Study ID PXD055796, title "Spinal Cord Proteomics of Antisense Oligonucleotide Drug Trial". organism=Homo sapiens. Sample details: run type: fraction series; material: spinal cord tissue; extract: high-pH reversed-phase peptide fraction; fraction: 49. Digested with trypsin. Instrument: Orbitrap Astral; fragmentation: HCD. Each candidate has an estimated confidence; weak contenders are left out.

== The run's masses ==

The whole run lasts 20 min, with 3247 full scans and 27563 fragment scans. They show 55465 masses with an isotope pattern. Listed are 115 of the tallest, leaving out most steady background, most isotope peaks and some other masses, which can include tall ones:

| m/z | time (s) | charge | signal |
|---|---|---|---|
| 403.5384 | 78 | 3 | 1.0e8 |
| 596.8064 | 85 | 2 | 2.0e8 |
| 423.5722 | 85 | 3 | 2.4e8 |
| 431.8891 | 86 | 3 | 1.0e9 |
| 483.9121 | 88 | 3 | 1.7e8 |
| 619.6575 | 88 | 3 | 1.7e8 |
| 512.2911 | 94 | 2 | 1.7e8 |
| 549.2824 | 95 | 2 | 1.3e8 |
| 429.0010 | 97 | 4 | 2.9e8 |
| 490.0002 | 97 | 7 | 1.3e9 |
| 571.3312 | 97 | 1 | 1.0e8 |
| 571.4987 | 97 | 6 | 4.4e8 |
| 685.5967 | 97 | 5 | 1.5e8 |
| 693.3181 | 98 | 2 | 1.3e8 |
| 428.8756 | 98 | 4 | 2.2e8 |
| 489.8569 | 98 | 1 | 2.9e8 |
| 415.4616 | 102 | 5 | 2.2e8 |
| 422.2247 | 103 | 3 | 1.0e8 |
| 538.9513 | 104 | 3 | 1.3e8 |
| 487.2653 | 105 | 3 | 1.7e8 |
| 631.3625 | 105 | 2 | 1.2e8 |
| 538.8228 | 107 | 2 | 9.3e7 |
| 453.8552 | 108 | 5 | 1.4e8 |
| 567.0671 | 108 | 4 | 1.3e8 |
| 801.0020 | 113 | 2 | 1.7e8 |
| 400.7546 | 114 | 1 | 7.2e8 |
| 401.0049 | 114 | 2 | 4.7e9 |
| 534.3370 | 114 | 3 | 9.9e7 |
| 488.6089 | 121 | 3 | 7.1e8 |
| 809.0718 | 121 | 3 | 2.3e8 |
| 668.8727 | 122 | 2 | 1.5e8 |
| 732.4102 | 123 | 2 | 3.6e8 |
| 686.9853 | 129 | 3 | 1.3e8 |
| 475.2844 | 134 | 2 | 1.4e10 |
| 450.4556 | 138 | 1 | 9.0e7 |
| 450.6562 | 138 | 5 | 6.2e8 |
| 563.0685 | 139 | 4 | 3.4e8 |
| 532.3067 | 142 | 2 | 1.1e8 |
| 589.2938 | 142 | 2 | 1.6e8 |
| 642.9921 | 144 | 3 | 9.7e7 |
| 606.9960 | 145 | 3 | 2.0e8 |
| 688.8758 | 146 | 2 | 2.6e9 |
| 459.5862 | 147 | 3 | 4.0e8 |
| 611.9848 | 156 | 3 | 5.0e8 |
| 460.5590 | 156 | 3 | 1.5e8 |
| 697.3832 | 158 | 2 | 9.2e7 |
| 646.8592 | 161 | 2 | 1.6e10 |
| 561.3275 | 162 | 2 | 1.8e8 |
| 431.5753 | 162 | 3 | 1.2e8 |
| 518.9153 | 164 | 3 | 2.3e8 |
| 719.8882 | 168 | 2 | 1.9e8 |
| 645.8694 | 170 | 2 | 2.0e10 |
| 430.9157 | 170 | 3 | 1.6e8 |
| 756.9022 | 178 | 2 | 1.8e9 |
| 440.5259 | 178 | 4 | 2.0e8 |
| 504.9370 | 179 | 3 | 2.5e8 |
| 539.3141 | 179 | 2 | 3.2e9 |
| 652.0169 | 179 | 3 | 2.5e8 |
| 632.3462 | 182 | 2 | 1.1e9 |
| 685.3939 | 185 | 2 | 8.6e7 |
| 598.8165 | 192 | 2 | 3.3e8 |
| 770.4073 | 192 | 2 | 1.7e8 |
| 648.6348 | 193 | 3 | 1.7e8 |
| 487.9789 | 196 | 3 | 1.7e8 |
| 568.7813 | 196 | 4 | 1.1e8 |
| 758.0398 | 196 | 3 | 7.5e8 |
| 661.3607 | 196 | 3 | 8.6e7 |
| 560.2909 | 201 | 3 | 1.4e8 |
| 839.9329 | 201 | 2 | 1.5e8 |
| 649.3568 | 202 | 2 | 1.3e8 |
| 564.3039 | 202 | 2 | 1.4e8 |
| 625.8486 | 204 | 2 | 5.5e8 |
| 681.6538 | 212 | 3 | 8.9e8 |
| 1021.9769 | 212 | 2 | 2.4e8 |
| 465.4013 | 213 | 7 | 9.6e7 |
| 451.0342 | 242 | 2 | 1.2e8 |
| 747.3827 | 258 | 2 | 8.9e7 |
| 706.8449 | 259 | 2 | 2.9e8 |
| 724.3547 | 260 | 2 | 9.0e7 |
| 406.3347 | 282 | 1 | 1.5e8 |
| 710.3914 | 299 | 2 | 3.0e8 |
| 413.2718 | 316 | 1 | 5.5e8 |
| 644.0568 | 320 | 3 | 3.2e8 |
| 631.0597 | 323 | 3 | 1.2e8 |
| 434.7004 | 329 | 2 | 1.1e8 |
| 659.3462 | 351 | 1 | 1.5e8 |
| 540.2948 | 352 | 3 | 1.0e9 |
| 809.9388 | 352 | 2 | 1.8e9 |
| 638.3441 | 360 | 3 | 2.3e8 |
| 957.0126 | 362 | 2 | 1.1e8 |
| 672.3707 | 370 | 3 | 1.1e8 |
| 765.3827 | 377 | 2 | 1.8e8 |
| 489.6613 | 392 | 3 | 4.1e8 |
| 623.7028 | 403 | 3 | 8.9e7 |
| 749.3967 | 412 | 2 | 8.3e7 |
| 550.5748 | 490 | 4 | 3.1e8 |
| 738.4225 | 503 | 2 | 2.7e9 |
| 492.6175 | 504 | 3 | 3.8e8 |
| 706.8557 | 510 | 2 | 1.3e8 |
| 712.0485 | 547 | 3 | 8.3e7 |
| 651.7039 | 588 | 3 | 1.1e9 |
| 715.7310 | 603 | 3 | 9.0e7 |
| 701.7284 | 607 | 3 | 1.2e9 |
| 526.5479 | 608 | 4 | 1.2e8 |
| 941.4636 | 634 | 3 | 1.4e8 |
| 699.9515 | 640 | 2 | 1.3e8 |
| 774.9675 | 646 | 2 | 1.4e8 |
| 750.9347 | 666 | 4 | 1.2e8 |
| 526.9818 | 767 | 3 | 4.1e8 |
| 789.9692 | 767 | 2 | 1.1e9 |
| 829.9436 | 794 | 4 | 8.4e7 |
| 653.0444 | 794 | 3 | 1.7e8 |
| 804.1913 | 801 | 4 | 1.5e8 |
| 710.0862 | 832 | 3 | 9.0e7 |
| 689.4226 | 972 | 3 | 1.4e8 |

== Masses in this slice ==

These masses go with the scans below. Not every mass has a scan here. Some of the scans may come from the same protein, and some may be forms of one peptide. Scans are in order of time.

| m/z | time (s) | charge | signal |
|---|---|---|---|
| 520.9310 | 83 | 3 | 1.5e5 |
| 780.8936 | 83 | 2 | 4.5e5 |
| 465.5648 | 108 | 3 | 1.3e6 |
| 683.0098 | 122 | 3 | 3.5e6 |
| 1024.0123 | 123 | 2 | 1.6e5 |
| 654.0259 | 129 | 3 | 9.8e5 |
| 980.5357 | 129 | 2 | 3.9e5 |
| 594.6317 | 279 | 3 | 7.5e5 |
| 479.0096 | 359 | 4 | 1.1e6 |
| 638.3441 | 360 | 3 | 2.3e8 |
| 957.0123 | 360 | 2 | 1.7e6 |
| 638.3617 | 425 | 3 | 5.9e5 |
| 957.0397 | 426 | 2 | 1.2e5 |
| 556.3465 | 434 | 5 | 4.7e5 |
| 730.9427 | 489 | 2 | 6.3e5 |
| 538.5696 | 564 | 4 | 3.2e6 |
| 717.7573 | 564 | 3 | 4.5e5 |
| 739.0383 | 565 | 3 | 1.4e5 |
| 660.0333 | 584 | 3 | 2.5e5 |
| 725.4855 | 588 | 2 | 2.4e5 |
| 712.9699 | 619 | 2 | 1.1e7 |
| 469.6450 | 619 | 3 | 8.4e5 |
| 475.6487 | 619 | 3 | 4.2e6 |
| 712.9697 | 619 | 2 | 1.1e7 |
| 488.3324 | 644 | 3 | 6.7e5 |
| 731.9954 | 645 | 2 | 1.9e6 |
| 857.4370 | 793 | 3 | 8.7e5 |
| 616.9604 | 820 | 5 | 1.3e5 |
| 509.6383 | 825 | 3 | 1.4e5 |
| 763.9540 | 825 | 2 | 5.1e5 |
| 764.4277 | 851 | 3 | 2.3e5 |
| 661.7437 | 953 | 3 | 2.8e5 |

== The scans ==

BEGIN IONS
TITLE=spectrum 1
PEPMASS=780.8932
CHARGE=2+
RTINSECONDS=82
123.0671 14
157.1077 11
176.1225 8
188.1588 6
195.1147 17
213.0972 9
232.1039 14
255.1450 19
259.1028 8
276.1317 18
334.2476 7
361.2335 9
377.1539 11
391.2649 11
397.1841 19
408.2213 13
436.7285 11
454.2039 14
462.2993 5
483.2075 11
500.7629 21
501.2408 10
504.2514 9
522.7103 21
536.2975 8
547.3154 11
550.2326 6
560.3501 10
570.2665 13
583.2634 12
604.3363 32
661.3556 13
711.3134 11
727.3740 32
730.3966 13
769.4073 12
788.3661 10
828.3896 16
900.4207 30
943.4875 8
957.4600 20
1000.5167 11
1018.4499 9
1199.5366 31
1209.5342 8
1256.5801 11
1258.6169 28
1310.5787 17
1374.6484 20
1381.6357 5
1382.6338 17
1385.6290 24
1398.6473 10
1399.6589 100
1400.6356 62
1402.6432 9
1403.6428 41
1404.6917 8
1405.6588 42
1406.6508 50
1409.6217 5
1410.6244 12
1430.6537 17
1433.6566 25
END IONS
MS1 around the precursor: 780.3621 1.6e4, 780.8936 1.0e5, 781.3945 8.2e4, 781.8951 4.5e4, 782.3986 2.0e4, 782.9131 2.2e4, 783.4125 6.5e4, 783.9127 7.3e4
Interpreted peaks: y5 = 504.2514, y11 = 900.4207, y12 = 957.4600, y16 = 1199.5366, b4 = 547.3154, b5 = 604.3363, b6 = 661.3556, b10 = 943.4875, b11 = 1000.5167, b15 = 1258.6169, y1-H2O = 157.1077, a1 = 334.2476, a2 = 391.2649, a3 = 462.2993
Plausible peptides:
1) (tmtpro)-GGAGGGPGGAGGGSGQR 0.99
From: Phosphofurin acidic cluster sorting protein 1 (PACS1, Q6VY07)

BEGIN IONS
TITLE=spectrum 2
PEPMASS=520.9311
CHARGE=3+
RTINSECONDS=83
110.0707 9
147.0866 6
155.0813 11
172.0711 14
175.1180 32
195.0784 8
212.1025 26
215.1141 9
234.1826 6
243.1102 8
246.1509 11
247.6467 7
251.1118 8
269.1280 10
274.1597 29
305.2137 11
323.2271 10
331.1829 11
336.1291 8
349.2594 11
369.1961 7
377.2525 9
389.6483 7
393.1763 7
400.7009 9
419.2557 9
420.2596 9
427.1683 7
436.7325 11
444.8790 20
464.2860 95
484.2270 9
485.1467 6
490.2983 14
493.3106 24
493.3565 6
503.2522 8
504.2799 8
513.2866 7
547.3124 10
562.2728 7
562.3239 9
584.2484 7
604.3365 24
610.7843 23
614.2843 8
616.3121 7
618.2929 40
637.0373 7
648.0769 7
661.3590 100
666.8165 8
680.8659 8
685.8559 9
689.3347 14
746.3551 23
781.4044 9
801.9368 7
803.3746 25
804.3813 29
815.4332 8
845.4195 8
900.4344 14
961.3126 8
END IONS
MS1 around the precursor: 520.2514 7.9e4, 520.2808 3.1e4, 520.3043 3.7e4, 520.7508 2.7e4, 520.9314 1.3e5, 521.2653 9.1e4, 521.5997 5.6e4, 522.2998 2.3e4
The same neutral mass as scan 1, in a different charge state and at about the same time. Shared peaks include that scan's b4, b5, b6 and y11.
Interpreted peaks: y1 = 175.1180, y7 = 618.2929, y8 = 689.3347, y9 = 746.3551, y10 = 803.3746, y11 = 900.4344, b2 = 419.2557, b3 = 490.2983, b4 = 547.3124, b5 = 604.3365, b6 = 661.3590, b8 = 815.4332, y4-H2O++ = 215.1141, GGG internal = 172.0711, GGP internal = 212.1025, GAGG internal = 243.1102, whole tag = 305.2137
Plausible peptides:
1) (tmtpro)-GGAGGGPGGAGGGSGQR 0.99
From: Phosphofurin acidic cluster sorting protein 1 (PACS1, Q6VY07)

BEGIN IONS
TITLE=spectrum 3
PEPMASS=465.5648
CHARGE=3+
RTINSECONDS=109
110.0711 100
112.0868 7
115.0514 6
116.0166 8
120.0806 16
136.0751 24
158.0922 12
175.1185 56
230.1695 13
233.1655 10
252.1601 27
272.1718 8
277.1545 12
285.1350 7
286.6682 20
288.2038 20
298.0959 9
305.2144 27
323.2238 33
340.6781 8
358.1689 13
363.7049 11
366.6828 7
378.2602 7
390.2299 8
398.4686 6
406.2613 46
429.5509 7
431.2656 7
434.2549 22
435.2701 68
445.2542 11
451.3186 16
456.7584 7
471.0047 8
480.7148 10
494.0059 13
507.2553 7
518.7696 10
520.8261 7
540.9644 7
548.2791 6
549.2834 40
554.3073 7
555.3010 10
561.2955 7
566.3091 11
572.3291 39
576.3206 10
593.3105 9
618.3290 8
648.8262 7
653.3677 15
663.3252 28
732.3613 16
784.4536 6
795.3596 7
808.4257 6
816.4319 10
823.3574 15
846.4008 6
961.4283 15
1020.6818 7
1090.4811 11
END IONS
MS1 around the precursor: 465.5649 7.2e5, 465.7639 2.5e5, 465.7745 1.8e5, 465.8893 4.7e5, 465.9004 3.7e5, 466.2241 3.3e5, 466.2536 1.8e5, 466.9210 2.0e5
Interpreted peaks: y1 = 175.1185, y2 = 288.2038, y3 = 435.2701, y4 = 572.3291, y4++ = 286.6682, y5 = 732.3613, y5++ = 366.6828, y6 = 846.4008, y7 = 961.4283, b1 = 434.2549, b2 = 549.2834, b3 = 663.3252, b4 = 823.3574, b5++ = 480.7148, y1-NH3 = 158.0922, y4-NH3 = 555.3010, y5-NH3++ = 358.1689, a1 = 406.2613, a4 = 795.3596, HF internal = 285.1350, C(cam)H internal = 298.0959, imm(H) = 110.0711, imm(R-NH3) = 112.0868, imm(F) = 120.0806, whole tag = 305.2144
Plausible peptides:
1) (tmtpro)-EDNC(cam)HFLR 0.99
From: Rap guanine nucleotide exchange factor 4 (RAPGEF4, Q8WZA2) (or a close relative)

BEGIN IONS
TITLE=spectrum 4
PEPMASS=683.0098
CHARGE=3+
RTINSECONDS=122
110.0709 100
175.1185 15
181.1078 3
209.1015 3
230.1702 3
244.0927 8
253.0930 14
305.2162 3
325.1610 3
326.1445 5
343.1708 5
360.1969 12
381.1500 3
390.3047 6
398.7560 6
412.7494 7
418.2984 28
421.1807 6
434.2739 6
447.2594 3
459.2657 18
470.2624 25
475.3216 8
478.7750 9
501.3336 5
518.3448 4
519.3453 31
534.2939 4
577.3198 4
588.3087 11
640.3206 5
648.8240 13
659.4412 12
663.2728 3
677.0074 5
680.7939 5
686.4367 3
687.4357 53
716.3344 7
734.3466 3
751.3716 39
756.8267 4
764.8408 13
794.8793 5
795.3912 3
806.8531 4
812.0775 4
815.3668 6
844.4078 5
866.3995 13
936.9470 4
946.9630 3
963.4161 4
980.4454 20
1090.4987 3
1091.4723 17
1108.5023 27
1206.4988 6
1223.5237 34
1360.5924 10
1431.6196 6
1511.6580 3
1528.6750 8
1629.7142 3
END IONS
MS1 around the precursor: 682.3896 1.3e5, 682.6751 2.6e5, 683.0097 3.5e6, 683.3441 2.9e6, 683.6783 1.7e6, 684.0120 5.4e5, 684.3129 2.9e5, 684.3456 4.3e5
Interpreted peaks: y1 = 175.1185, y3 = 360.1969, y4 = 459.2657, y5 = 588.3087, y6 = 751.3716, y7 = 866.3995, y8 = 980.4454, y9 = 1108.5023, y10 = 1223.5237, y11 = 1360.5924, y11++ = 680.7939, y12 = 1431.6196, y13 = 1528.6750, y13++ = 764.8408, y14 = 1629.7142, y14++ = 815.3668, b1 = 418.2984, b2 = 519.3453, b4 = 687.4357, b5++ = 412.7494, b6++ = 470.2624, b7++ = 534.2939, b9++ = 648.8240, b11++ = 794.8793, b12++ = 844.4078, b14++ = 936.9470, y3-NH3 = 343.1708, y6-NH3 = 734.3466, y8-NH3 = 963.4161, y9-H2O = 1090.4987, y9-NH3 = 1091.4723, y10-NH3 = 1206.4988, y13-NH3 = 1511.6580, y14-NH3++ = 806.8531, b2-H2O = 501.3336, b9-NH3++ = 640.3206, a1 = 390.3047, a4 = 659.4412, precursor-H2O+++ = 677.0074, AH-CO internal = 181.1078, AH internal = 209.1015, DQ internal = 244.0927, HD internal = 253.0930, HDQ internal = 381.1500, PAHD internal = 421.1807, imm(H) = 110.0709, whole tag = 305.2162
Plausible peptides:
1) (tmtpro)-ITPAHDQNDYEVGQR 0.99
From: Valine--tRNA ligase (VARS1, P26640)

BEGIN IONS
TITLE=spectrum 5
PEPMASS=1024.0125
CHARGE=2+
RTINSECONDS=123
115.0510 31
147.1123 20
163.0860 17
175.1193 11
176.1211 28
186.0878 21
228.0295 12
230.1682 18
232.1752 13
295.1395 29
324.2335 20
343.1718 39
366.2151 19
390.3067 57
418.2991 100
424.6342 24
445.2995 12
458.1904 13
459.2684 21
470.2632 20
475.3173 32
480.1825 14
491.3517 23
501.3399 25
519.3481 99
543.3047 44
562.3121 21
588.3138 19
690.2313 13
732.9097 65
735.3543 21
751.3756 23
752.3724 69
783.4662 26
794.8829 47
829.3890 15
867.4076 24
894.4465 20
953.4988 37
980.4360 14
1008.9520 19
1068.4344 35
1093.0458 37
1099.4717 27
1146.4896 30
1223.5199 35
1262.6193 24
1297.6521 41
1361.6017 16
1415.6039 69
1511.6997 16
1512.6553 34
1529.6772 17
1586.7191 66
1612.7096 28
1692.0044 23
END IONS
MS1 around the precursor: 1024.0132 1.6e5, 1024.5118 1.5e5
Same neutral mass as scan 4, in a different charge state and at about the same time. Recurring here: scan 4's b2, b11++, y1, y4, y5, y6, y8 and y10.
Interpreted peaks: y1 = 175.1193, y4 = 459.2684, y5 = 588.3138, y6 = 751.3756, y8 = 980.4360, y10 = 1223.5199, b1 = 418.2991, b2 = 519.3481, b11++ = 794.8829, y3-NH3 = 343.1718, y14-NH3 = 1612.7096, b2-H2O = 501.3399, a1 = 390.3067, a2 = 491.3517
Plausible peptides:
1) (tmtpro)-ITPAHDQNDYEVGQR 0.99
From: Valine--tRNA ligase (VARS1, P26640)

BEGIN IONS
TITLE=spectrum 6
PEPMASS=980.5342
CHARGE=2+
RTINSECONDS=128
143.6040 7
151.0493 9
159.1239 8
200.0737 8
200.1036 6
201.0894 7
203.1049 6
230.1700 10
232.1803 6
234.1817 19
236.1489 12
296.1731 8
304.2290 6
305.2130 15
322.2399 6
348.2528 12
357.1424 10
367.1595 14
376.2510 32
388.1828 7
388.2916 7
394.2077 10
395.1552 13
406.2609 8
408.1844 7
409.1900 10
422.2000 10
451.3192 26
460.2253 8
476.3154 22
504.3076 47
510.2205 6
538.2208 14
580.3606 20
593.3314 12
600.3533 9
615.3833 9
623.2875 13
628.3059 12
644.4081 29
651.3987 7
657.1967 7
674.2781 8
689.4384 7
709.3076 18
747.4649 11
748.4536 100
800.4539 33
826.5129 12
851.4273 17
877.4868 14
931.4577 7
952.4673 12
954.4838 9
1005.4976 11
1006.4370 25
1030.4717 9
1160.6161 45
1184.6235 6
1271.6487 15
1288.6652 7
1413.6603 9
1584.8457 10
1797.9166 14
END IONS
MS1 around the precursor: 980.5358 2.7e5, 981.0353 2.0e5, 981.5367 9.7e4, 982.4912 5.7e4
Interpreted peaks: y1 = 451.3192, y2 = 580.3606, y3 = 651.3987, y4 = 748.4536, y5 = 877.4868, y8 = 1160.6161, y9 = 1288.6652, y12 = 1584.8457, b1 = 376.2510, b2 = 504.3076, b5 = 800.4539, y9-NH3 = 1271.6487, a1 = 348.2528, a2 = 476.3154, AQ internal = 200.1036, PAQP internal = 394.2077, PADEP internal = 510.2205, whole tag = 305.2130
Plausible peptides:
1) (tmtpro)-AQPAQPADEPAEK(tmtpro) 0.99
From: Proteasome subunit alpha type-1 (PSMA1, P25786)

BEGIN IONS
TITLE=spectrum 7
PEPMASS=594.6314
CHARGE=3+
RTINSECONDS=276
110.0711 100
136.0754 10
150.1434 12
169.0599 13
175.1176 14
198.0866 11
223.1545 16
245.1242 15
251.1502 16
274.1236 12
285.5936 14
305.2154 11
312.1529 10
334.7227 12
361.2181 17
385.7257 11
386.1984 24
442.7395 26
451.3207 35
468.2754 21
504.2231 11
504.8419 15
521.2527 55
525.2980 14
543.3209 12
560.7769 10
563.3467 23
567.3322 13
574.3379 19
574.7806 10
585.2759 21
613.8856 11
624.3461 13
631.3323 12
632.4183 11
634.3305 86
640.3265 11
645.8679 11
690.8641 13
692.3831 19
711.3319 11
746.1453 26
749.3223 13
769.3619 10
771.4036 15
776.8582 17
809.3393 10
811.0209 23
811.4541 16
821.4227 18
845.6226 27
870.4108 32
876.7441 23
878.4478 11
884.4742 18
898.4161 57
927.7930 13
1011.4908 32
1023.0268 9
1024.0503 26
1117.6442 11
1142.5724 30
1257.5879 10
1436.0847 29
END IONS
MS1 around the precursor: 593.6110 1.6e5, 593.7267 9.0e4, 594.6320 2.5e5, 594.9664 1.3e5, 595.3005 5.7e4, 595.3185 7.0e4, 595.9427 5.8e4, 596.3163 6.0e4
Interpreted peaks: y1 = 175.1176, y3 = 361.2181, y4 = 521.2527, y5 = 634.3305, y6 = 771.4036, y6++ = 386.1984, y7 = 884.4742, y7++ = 442.7395, y9 = 1142.5724, y10 = 1257.5879, b1 = 468.2754, b2 = 525.2980, b3 = 640.3265, b4 = 769.3619, b5 = 898.4161, b6 = 1011.4908, b7++ = 574.7806, b8++ = 631.3323, b9++ = 711.3319, y2-NH3 = 245.1242, y4-NH3 = 504.2231, a5 = 870.4108, LH-CO internal = 223.1545, LH internal = 251.1502, LC(cam) internal = 274.1236, imm(H) = 110.0711, imm(Y) = 136.0754, whole tag = 305.2154
Plausible peptides:
1) (tmtpro)-YGDEELHLC(cam)VSR 0.99
From: Insulin receptor (INSR, P06213)

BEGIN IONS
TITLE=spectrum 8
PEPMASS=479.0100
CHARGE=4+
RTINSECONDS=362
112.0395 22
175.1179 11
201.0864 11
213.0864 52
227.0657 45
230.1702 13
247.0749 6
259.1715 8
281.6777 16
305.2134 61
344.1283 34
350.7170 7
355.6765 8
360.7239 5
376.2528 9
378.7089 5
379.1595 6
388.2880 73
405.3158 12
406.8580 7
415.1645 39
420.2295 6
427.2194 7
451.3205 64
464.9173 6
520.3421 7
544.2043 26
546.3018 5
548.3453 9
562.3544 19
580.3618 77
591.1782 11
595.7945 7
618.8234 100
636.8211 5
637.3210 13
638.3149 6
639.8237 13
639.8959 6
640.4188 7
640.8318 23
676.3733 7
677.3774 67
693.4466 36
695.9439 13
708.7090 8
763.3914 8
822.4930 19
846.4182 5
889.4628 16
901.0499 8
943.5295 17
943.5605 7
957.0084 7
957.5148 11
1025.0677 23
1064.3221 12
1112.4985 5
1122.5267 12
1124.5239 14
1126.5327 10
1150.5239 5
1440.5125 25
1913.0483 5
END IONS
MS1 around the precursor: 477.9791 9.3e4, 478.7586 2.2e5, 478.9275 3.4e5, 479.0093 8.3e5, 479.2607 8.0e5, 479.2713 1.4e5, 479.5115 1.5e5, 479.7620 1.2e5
Interpreted peaks: y1 = 451.3205, y2 = 580.3618, y3 = 693.4466, y4 = 822.4930, y8++ = 618.8234, b3 = 677.3774, b5 = 889.4628, y2-H2O = 562.3544, y2-H2O++ = 281.6777, b2-H2O = 227.0657, b4-H2O++ = 378.7089, precursor++ = 957.0084, PDM internal = 344.1283, PDMA internal = 415.1645, PDMAE internal = 544.2043, whole tag = 305.2134, precursor++ isotope = 957.5148
Plausible peptides:
1) (ac)-SDK(tmtpro)PDMAEIEK(tmtpro) 0.99
From: Thymosin beta-4 (TMSB4X, P62328)

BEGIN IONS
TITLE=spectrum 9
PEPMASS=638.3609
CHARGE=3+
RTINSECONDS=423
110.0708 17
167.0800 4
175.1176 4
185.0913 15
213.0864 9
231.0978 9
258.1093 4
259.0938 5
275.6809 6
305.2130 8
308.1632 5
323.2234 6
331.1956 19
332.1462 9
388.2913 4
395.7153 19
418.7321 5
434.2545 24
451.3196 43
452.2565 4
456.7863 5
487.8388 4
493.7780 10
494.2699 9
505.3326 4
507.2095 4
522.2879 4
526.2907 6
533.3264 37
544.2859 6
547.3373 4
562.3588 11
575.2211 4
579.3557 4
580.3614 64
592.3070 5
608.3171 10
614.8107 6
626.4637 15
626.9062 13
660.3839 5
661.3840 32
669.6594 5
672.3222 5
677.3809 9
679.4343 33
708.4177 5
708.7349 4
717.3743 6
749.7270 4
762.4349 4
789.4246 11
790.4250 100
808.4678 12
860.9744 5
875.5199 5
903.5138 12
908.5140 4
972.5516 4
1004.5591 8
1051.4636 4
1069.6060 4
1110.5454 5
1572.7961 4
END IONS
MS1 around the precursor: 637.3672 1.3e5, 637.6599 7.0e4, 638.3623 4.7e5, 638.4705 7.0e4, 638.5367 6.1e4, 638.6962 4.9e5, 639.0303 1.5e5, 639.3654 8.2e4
Interpreted peaks: y1 = 451.3196, y2 = 580.3614, y3 = 679.4343, y4 = 808.4678, b1 = 434.2545, b2 = 533.3264, b3 = 661.3840, b4 = 790.4250, b5 = 903.5138, b6 = 1004.5591, y2-H2O = 562.3588, a2 = 505.3326, a4 = 762.4349, a5 = 875.5199, TE-H2O internal = 213.0864, TE internal = 231.0978, QE internal = 258.1093, TTE internal = 332.1462, whole tag = 305.2130
Plausible peptides:
1) (tmtpro)-EVQELTTEVEK(tmtpro) 0.99
From: Dynactin subunit 2 (DCTN2, Q13561)

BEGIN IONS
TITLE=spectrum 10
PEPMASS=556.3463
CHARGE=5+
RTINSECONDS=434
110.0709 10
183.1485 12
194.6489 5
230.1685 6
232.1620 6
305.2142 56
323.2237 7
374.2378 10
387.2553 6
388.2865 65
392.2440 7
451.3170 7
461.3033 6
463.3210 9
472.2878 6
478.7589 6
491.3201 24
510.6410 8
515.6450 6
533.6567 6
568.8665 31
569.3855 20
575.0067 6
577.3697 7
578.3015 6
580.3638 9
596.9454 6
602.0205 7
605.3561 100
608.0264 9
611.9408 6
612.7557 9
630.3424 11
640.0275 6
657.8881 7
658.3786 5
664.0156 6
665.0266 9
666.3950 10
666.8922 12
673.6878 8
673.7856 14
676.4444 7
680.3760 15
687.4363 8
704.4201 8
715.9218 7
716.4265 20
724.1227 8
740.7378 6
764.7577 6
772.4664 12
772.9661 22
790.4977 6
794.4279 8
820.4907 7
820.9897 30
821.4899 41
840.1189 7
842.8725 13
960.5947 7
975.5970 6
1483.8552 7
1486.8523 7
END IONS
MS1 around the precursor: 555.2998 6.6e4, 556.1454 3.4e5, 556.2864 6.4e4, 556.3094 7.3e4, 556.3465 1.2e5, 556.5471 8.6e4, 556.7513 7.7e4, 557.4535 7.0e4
Interpreted peaks: y1 = 451.3170, y2 = 580.3638, y4 = 790.4977, y8++ = 666.3950, y9++ = 715.9218, y10++ = 772.4664, y11++ = 820.9897, b1 = 392.2440, b2 = 491.3201, b3 = 605.3561, b4 = 704.4201, b5++ = 568.8665, y8-NH3++ = 657.8881, a2 = 463.3210, a3 = 577.3697, imm(H) = 110.0709, whole tag = 305.2142, y8++ isotope = 666.8922, y9++ isotope = 716.4265, y10++ isotope = 772.9661, y11++ isotope = 821.4899
Plausible peptides:
1) (tmtpro)-SVNVK(tmtpro)PLVTHRFPLEK(tmtpro) at M+1 0.99
From: Sorbitol dehydrogenase (SORD, Q00796)

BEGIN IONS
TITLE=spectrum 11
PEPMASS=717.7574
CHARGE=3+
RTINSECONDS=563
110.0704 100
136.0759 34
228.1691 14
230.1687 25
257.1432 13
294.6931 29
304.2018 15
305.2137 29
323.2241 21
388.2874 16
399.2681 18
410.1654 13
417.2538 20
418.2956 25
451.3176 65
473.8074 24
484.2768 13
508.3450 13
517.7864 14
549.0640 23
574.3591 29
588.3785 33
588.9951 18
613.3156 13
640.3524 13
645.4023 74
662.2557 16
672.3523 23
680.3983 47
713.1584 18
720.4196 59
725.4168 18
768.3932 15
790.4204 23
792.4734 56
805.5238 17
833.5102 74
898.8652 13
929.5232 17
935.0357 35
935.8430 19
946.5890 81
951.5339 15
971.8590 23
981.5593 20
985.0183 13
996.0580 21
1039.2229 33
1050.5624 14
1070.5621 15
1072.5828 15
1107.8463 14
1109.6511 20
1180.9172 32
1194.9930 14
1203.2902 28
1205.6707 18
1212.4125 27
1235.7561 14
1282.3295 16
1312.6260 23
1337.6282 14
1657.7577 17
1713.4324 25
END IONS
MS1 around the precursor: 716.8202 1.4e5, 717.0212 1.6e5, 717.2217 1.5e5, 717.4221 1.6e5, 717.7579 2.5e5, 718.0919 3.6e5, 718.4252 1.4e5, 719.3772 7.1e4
Interpreted peaks: y1 = 451.3176, y2 = 588.3785, y2++ = 294.6931, y3 = 645.4023, y4 = 792.4734, y5 = 929.5232, y7 = 1205.6707, b1 = 418.2956, b5 = 720.4196, b6 = 833.5102, b7 = 946.5890, b8 = 1109.6511, b10++ = 680.3983, b3-H2O = 574.3591, imm(H) = 110.0704, imm(Y) = 136.0759, whole tag = 305.2137
Plausible peptides:
1) (tmtpro)-LSSAGLIYLHFGHK(tmtpro) 0.99
From: MYG1 exonuclease (MYG1, Q9HB07)

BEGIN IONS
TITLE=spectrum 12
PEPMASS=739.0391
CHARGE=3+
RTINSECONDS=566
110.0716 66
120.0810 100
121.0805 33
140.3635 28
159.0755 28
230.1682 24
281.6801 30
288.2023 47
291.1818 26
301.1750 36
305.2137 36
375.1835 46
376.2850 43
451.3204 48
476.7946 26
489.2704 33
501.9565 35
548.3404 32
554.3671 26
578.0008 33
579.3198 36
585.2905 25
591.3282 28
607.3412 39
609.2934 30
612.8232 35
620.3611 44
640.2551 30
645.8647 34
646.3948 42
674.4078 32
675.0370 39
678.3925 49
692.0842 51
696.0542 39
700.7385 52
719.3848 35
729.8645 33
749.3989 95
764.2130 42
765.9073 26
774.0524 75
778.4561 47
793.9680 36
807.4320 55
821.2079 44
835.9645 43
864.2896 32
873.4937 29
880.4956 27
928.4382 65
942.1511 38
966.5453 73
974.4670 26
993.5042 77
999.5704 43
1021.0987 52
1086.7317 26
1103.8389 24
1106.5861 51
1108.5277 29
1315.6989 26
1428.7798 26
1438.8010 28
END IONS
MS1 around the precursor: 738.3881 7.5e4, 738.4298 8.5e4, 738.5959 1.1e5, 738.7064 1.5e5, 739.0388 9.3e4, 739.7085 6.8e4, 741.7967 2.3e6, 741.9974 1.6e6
Interpreted peaks: y2 = 288.2023, y5 = 579.3198, y6 = 678.3925, y7 = 807.4320, y9 = 993.5042, y10 = 1106.5861, b3 = 620.3611, b4 = 749.3989, b8 = 1108.5277, a1 = 376.2850, whole tag = 305.2137
Plausible peptides:
1) (tmtpro)-VSEEMGGNLGEEVGYAIR at M+1 0.90
From: Pre-mRNA-splicing factor ATP-dependent RNA helicase PRP16 (DHX38, Q92620)

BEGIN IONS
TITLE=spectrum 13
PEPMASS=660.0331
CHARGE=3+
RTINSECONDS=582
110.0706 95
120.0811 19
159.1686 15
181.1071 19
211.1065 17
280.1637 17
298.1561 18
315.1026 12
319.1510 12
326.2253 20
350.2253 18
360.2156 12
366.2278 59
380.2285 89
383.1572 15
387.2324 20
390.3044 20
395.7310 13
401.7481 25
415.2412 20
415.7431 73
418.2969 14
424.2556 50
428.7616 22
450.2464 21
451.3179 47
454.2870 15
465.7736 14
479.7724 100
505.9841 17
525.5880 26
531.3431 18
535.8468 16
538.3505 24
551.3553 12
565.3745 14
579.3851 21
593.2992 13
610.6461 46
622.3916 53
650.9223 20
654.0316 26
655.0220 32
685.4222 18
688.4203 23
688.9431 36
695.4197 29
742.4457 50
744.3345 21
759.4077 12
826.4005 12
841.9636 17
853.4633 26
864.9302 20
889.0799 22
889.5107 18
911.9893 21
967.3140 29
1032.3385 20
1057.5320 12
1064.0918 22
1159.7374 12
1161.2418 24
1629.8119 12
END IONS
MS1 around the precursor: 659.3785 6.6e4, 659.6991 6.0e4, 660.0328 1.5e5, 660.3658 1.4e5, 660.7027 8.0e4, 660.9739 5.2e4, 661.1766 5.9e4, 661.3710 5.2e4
Interpreted peaks: y1 = 451.3179, y3 = 685.4222, y4 = 742.4457, y5 = 889.5107, b2 = 565.3745, b3 = 622.3916, b4++ = 380.2285, b5++ = 415.7431, b6++ = 479.7724, precursor-H2O+++ = 654.0316, imm(H) = 110.0706, imm(F) = 120.0811
Plausible peptides:
1) (tmtpro)-FLGHAQMFGSFK(tmtpro) 0.98
From: Phosphatidylinositol 4-phosphate 3-kinase C2 domain-containing subunit alpha (PIK3C2A, O00443)

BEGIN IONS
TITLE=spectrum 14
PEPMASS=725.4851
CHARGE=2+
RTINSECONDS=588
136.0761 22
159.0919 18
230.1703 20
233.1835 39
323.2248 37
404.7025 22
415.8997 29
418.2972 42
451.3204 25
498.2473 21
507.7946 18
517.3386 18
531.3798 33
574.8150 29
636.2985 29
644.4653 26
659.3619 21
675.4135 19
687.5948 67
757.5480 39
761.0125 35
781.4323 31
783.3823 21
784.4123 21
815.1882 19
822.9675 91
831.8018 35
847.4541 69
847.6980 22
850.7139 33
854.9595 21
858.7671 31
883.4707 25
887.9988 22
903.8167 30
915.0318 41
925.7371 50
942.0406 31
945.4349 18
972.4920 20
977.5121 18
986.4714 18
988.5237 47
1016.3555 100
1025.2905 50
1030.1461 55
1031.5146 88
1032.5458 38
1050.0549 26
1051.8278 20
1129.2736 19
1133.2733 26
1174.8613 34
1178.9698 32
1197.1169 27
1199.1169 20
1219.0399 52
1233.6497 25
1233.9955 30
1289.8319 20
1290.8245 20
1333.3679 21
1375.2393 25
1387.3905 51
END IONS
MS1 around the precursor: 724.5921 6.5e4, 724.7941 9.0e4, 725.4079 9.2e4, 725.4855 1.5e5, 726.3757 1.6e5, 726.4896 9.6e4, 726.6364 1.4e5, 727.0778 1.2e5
Interpreted peaks: y1 = 451.3204, b1 = 418.2972, b2 = 531.3798, b3 = 644.4653, b4 = 757.5480, y3-H2O = 675.4135
Plausible peptides:
1) (tmtpro)-LILLQNK(tmtpro) 0.40
2) (tmtpro)-ILILQNK(tmtpro) 0.40
3) (tmtpro)-LLLIQNK(tmtpro) 0.10
These differ only by I and L, which have the same mass.
From: Eukaryotic translation initiation factor 2 subunit 3B (EIF2S3B, Q2VIR3) (or a close relative)

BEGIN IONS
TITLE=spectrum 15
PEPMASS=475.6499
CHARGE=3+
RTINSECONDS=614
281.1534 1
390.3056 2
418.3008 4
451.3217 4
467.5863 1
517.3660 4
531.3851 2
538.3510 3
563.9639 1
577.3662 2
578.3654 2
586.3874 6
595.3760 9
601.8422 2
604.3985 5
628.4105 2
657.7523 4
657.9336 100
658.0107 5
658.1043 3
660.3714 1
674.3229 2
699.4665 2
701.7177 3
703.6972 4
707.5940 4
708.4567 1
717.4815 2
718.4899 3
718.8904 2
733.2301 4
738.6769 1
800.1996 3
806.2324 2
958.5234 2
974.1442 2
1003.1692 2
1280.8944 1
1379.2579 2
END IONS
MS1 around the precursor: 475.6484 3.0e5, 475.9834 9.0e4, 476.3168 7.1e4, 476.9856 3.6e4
Interpreted peaks: y1 = 451.3217, y2 = 538.3510, y3 = 595.3760, y4 = 708.4567, b1 = 418.3008, b2 = 517.3660, b3 = 604.3985, b4 = 717.4815, y3-H2O = 577.3662, b3-H2O = 586.3874, b4-H2O = 699.4665, a1 = 390.3056
Plausible peptides:
1) (tmtpro)-LVSLIGSK(tmtpro) 0.99
From: Proteasome subunit alpha type-1 (PSMA1, P25786)

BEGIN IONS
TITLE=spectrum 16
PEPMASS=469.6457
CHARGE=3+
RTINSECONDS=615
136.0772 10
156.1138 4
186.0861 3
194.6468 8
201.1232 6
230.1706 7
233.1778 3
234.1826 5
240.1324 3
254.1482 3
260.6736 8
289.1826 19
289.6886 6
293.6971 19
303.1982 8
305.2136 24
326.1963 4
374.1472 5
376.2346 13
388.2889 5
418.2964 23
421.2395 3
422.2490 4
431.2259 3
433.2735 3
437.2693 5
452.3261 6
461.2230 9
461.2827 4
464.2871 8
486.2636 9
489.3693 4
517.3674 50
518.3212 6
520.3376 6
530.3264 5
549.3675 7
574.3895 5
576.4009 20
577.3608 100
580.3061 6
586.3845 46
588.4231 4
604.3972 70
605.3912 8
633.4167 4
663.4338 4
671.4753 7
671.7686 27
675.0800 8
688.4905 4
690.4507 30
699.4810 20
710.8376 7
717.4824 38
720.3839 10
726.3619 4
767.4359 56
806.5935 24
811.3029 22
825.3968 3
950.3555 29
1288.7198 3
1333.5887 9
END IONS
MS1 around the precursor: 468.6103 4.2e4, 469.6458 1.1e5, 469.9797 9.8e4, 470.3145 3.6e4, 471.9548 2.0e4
Compared with scan 15, the neutral mass is about 18.01 Da lighter. Shared peaks include scan 15's b1, b2, b3 and b4. Shifted by that mass: scan 15's y2 to 520.3376, y3 to 577.3608, y4 to 690.4507.
Interpreted peaks: y2 = 520.3376, y2++ = 260.6736, y3 = 577.3608, y3++ = 289.1826, y4 = 690.4507, b1 = 418.2964, b2 = 517.3674, b3 = 604.3972, b4 = 717.4824, y6-NH3++ = 437.2693, b3-H2O = 586.3845, a2 = 489.3693, a3 = 576.4009, SL internal = 201.1232, IGS(-h2o) internal = 240.1324, whole tag = 305.2136
Plausible peptides:
1) (tmtpro)-LVSLIGS(-h2o)K(tmtpro) 0.90
From: Proteasome subunit alpha type-1 (PSMA1, P25786)

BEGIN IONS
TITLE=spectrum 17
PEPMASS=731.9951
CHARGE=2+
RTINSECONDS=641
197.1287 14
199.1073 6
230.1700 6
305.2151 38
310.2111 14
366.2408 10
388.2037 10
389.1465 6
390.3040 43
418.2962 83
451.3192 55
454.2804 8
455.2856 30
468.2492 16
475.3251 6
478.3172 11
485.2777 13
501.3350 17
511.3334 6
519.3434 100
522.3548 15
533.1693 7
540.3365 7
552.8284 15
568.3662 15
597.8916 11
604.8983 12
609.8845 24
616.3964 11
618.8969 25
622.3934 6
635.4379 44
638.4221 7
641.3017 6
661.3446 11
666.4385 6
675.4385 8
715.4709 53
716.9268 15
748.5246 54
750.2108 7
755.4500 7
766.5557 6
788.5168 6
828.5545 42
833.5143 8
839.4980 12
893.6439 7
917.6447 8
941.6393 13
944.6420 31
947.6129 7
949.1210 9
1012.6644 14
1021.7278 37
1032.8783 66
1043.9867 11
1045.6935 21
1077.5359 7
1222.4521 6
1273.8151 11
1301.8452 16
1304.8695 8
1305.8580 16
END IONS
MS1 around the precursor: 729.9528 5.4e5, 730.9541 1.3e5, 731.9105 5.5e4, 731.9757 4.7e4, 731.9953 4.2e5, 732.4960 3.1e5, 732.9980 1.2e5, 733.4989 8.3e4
Interpreted peaks: y1 = 451.3192, y2 = 522.3548, y3 = 635.4379, y4 = 748.5246, y6 = 944.6420, y7 = 1045.6935, b1 = 418.2962, b2 = 519.3434, b3 = 616.3964, b4 = 715.4709, b5 = 828.5545, b6 = 941.6393, b7 = 1012.6644, b2-H2O = 501.3350, a1 = 390.3040, PV internal = 197.1287, TP internal = 199.1073, PVL internal = 310.2111, whole tag = 305.2151
Plausible peptides:
1) (tmtpro)-LTPVLLAK(tmtpro) 0.99
From: Dynactin subunit 2 (DCTN2, Q13561)

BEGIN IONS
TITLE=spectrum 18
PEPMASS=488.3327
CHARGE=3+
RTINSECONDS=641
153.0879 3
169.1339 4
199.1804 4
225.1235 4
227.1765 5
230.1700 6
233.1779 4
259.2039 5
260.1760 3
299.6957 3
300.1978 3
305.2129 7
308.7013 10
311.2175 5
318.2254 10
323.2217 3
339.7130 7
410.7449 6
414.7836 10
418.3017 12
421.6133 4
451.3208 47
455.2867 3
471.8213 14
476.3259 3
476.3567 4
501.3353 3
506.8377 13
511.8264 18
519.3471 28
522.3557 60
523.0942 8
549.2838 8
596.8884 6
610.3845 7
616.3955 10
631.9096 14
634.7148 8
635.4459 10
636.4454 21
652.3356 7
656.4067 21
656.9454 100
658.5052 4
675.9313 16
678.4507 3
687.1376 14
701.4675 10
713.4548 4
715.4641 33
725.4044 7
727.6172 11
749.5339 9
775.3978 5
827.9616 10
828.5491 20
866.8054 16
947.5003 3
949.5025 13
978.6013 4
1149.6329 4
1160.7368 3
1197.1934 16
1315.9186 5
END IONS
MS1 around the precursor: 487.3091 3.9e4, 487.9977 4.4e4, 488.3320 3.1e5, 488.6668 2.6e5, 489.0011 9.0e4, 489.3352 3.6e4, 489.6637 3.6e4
The same neutral mass as scan 17, at another charge and at about the same time. Recurring here: that scan's b1, b2, b3, b4, b5, y1, y2 and y3.
Interpreted peaks: y1 = 451.3208, y2 = 522.3557, y3 = 635.4459, y3++ = 318.2254, b1 = 418.3017, b2 = 519.3471, b3 = 616.3955, b4 = 715.4641, b5 = 828.5491, b2-H2O = 501.3353, whole tag = 305.2129
Plausible peptides:
1) (tmtpro)-LTPVLLAK(tmtpro) 0.99
From: Dynactin subunit 2 (DCTN2, Q13561)

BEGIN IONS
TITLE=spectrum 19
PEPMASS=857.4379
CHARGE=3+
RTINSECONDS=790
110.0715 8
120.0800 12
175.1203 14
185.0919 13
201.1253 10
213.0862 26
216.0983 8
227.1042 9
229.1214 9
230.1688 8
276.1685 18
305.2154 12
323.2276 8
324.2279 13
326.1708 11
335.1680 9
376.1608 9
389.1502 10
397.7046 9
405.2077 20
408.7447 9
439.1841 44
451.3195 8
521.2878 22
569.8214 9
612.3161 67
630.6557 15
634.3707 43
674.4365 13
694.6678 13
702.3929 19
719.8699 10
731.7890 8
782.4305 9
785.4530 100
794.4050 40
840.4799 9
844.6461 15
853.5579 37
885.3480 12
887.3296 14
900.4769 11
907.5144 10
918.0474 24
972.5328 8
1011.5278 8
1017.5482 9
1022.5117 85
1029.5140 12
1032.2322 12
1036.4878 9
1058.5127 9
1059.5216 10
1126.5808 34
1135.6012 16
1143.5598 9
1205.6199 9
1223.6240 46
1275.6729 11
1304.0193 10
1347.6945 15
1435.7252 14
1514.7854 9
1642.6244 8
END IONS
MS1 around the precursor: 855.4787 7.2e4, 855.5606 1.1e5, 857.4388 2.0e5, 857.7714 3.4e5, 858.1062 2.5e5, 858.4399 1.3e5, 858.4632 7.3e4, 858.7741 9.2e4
Interpreted peaks: y1 = 175.1203, y2 = 276.1685, y3 = 405.2077, y7 = 785.4530, y8 = 900.4769, y9 = 1029.5140, y10 = 1126.5808, y11 = 1223.6240, y11++ = 612.3161, y13 = 1435.7252, b2 = 521.2878, b3 = 634.3707, b4 = 794.4050, b6 = 1022.5117, b7 = 1135.6012, b9 = 1347.6945, y9-H2O = 1011.5278, y11-H2O = 1205.6199, PD-CO internal = 185.0919, PD internal = 213.0862, PE internal = 227.1042, DLP internal = 326.1708, C(cam)LD internal = 389.1502, DPPE internal = 439.1841, whole tag = 305.2154
Plausible peptides:
1) (tmtpro)-SELC(cam)LDLPDPPEDPVALETR 0.99
From: KN motif and ankyrin repeat domain-containing protein 2 (KANK2, Q63ZY3)

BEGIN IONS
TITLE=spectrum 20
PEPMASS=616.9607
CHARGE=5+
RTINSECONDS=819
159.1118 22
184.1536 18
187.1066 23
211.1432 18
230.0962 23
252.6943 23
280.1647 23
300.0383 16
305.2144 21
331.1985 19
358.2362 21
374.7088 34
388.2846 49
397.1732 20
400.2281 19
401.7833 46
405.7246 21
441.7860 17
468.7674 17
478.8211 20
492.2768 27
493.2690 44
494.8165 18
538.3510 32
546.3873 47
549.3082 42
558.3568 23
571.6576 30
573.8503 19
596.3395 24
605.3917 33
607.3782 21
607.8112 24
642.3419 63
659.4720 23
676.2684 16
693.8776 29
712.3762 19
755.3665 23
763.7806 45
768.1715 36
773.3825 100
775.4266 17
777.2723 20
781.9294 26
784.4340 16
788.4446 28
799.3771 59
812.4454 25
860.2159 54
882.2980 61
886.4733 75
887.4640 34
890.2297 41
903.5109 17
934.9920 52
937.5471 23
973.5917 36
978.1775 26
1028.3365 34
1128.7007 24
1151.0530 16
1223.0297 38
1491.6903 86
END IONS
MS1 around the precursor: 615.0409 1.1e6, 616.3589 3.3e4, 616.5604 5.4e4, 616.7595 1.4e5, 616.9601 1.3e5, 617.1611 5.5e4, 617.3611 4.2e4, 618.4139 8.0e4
Interpreted peaks: y2 = 538.3510, b3 = 642.3419, b4 = 773.3825, b5 = 886.4733, y3-H2O = 607.3782, b4-H2O = 755.3665, whole tag = 305.2144
Plausible peptides:
1) (tmtpro)-SYSMIVNNLLK(tmtpro)PISVEGSSK(tmtpro) at M+2 0.55
From: Calcyclin-binding protein (CACYBP, Q9HB71), if the peptide is right

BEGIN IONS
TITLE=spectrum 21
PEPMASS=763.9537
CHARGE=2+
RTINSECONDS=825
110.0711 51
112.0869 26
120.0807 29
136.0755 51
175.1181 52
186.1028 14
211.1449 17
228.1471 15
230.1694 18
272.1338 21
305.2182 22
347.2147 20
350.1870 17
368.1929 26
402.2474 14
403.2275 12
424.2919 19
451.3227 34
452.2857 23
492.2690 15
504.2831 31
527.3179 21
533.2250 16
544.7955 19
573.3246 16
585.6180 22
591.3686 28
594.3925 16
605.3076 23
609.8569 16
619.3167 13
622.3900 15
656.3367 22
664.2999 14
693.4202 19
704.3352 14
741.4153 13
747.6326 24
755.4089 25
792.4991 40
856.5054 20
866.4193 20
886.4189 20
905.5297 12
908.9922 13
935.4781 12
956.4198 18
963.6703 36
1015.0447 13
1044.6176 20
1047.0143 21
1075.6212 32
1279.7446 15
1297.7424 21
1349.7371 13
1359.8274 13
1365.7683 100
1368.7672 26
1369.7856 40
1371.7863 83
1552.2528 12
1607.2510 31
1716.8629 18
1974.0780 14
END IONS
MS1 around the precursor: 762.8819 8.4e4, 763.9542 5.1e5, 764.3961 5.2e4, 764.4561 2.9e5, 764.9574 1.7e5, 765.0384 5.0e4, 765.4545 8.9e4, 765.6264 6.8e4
Interpreted peaks: y1 = 175.1181, y3 = 402.2474, y8 = 905.5297, y10 = 1075.6212, b1 = 452.2857, b3 = 622.3900, b4 = 693.4202, b5 = 792.4991, y2-NH3 = 272.1338, y5-NH3 = 605.3076, a1 = 424.2919, a3 = 594.3925, imm(R-NH3) = 112.0869, imm(F) = 120.0807, imm(Y) = 136.0755
Plausible peptides:
1) (tmtpro)-FGIAVLGYLNR 0.99
From: Integrin alpha-2 (ITGA2, P17301)

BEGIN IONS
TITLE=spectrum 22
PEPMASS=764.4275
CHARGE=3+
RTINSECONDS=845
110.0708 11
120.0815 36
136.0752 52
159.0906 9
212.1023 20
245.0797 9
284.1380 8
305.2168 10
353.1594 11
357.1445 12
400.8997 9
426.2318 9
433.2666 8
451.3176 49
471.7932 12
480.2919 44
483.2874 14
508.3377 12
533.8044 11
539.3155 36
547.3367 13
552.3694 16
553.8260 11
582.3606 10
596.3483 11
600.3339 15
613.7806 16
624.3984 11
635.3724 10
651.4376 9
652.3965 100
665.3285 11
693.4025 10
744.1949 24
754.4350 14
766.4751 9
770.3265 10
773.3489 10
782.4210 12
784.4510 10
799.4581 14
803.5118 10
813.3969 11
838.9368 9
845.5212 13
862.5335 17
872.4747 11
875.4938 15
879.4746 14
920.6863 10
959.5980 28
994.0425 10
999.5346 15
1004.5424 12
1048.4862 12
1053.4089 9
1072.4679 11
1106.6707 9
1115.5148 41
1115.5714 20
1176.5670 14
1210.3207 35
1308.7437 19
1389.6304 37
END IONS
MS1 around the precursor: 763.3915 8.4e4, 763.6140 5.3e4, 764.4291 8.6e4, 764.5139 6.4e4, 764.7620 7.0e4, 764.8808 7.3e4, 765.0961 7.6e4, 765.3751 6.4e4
Interpreted peaks: y1 = 451.3176, y2 = 552.3694, y3 = 651.4376, y5 = 862.5335, y6 = 959.5980, y6++ = 480.2919, y7 = 1106.6707, y7++ = 553.8260, y8++ = 635.3724, b2 = 539.3155, b3 = 652.3965, y5-NH3 = 845.5212, b6-H2O = 1004.5424, a3 = 624.3984, PN internal = 212.1023, PW internal = 284.1380, imm(F) = 120.0815, imm(Y) = 136.0752, imm(W) = 159.0906, whole tag = 305.2168
Plausible peptides:
1) (tmtpro)-AYLPWSYFPPNVTK(tmtpro) 0.99
From: UPF0462 protein C4orf33 (C4orf33, Q8N1A6)

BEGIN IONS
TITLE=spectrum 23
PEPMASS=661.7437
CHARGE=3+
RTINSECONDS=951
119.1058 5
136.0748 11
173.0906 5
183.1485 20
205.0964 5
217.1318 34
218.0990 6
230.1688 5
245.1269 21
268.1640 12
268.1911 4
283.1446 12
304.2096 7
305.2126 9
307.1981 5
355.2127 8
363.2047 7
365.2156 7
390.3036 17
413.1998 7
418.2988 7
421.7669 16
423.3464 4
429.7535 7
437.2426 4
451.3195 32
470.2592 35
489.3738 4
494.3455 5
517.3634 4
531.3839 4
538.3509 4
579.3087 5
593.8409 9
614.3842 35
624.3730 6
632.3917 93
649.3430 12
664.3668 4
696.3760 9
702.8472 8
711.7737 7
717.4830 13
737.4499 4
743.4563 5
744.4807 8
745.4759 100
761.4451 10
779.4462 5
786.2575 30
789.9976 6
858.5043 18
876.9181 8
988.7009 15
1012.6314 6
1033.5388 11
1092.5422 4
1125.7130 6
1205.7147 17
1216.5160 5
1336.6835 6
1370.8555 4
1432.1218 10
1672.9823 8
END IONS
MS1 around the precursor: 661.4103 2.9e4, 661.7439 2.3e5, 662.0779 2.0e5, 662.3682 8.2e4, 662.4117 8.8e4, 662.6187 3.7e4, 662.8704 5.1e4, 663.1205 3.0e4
Interpreted peaks: y1 = 451.3195, y2 = 614.3842, y3 = 761.4451, y4 = 858.5043, y4++ = 429.7535, b1 = 418.2988, b2 = 517.3634, b3 = 632.3917, b4 = 745.4759, b7 = 1012.6314, b8 = 1125.7130, a1 = 390.3036, a2 = 489.3738, a4 = 717.4830, PF-CO internal = 217.1318, PF internal = 245.1269, PLG internal = 268.1640, imm(Y) = 136.0748, whole tag = 305.2126
Plausible peptides:
1) (tmtpro)-LVDLPLGLPFYK(tmtpro) 0.99
From: E3 ubiquitin-protein ligase TRIP12 (TRIP12, Q14669)

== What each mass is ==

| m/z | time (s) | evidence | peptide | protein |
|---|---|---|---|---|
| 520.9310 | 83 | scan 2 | (tmtpro)-GGAGGGPGGAGGGSGQR | PACS1 |
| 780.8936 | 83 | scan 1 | (tmtpro)-GGAGGGPGGAGGGSGQR | PACS1 |
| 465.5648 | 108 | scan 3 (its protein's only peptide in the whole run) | (tmtpro)-EDNC(cam)HFLR | RAPGEF4 (or a close relative) (rests on one peptide) |
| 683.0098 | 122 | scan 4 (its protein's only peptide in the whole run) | (tmtpro)-ITPAHDQNDYEVGQR | VARS1 (rests on one peptide) |
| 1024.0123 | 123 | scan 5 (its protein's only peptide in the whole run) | (tmtpro)-ITPAHDQNDYEVGQR | VARS1 (rests on one peptide) |
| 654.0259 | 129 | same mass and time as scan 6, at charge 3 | (tmtpro)-AQPAQPADEPAEK(tmtpro) | PSMA1 |
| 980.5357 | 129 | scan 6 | (tmtpro)-AQPAQPADEPAEK(tmtpro) | PSMA1 |
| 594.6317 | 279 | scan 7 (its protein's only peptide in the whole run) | (tmtpro)-YGDEELHLC(cam)VSR | INSR (rests on one peptide) |
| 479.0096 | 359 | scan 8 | (ac)-SDK(tmtpro)PDMAEIEK(tmtpro) | TMSB4X |
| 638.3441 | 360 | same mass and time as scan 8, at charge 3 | (ac)-SDK(tmtpro)PDMAEIEK(tmtpro) | TMSB4X |
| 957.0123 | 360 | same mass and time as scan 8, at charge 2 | (ac)-SDK(tmtpro)PDMAEIEK(tmtpro) | TMSB4X |
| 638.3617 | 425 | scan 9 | (tmtpro)-EVQELTTEVEK(tmtpro) | DCTN2 |
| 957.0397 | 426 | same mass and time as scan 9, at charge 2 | (tmtpro)-EVQELTTEVEK(tmtpro) | DCTN2 |
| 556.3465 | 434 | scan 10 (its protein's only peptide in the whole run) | (tmtpro)-SVNVK(tmtpro)PLVTHRFPLEK(tmtpro) at M+1 | SORD (rests on one peptide) |
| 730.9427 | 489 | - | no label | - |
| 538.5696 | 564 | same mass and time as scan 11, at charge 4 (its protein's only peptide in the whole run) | (tmtpro)-LSSAGLIYLHFGHK(tmtpro) | MYG1 (rests on one peptide) |
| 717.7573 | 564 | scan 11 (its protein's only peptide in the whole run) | (tmtpro)-LSSAGLIYLHFGHK(tmtpro) | MYG1 (rests on one peptide) |
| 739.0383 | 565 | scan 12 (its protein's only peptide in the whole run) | (tmtpro)-VSEEMGGNLGEEVGYAIR at M+1 | DHX38 (rests on one peptide) |
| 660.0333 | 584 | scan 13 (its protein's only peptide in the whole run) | (tmtpro)-FLGHAQMFGSFK(tmtpro) | PIK3C2A (rests on one peptide) |
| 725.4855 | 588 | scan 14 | (tmtpro)-LILLQNK(tmtpro) (I or L uncertain) | EIF2S3B (or a close relative) |
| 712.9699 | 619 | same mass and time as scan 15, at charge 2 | (tmtpro)-LVSLIGSK(tmtpro) | PSMA1 |
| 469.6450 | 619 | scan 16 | (tmtpro)-LVSLIGS(-h2o)K(tmtpro) | PSMA1 |
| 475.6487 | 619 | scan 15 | (tmtpro)-LVSLIGSK(tmtpro) | PSMA1 |
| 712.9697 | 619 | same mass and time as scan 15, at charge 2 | (tmtpro)-LVSLIGSK(tmtpro) | PSMA1 |
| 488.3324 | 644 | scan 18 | (tmtpro)-LTPVLLAK(tmtpro) | DCTN2 |
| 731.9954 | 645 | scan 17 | (tmtpro)-LTPVLLAK(tmtpro) | DCTN2 |
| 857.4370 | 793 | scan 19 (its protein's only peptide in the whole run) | (tmtpro)-SELC(cam)LDLPDPPEDPVALETR | KANK2 (rests on one peptide) |
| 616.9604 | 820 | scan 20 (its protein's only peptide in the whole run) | (tmtpro)-SYSMIVNNLLK(tmtpro)PISVEGSSK(tmtpro) at M+2 (uncertain) | CACYBP, if the peptide is right (rests on one peptide) |
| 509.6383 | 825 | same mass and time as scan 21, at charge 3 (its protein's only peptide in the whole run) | (tmtpro)-FGIAVLGYLNR | ITGA2 (rests on one peptide) |
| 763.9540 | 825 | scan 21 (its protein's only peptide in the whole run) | (tmtpro)-FGIAVLGYLNR | ITGA2 (rests on one peptide) |
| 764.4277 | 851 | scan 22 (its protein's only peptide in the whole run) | (tmtpro)-AYLPWSYFPPNVTK(tmtpro) | C4orf33 (rests on one peptide) |
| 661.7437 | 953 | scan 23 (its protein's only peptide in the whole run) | (tmtpro)-LVDLPLGLPFYK(tmtpro) | TRIP12 (rests on one peptide) |

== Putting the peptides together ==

- Scans 6, 15 and 16: 2 peptides of Proteasome subunit alpha type-1 (PSMA1, P25786). These scans cover residues 108-115 and 244-256 of its 263 residues.
- Scans 9, 17 and 18: 2 peptides of Dynactin subunit 2 (DCTN2, Q13561). These scans cover residues 109-119 and 133-140 of its 401 residues.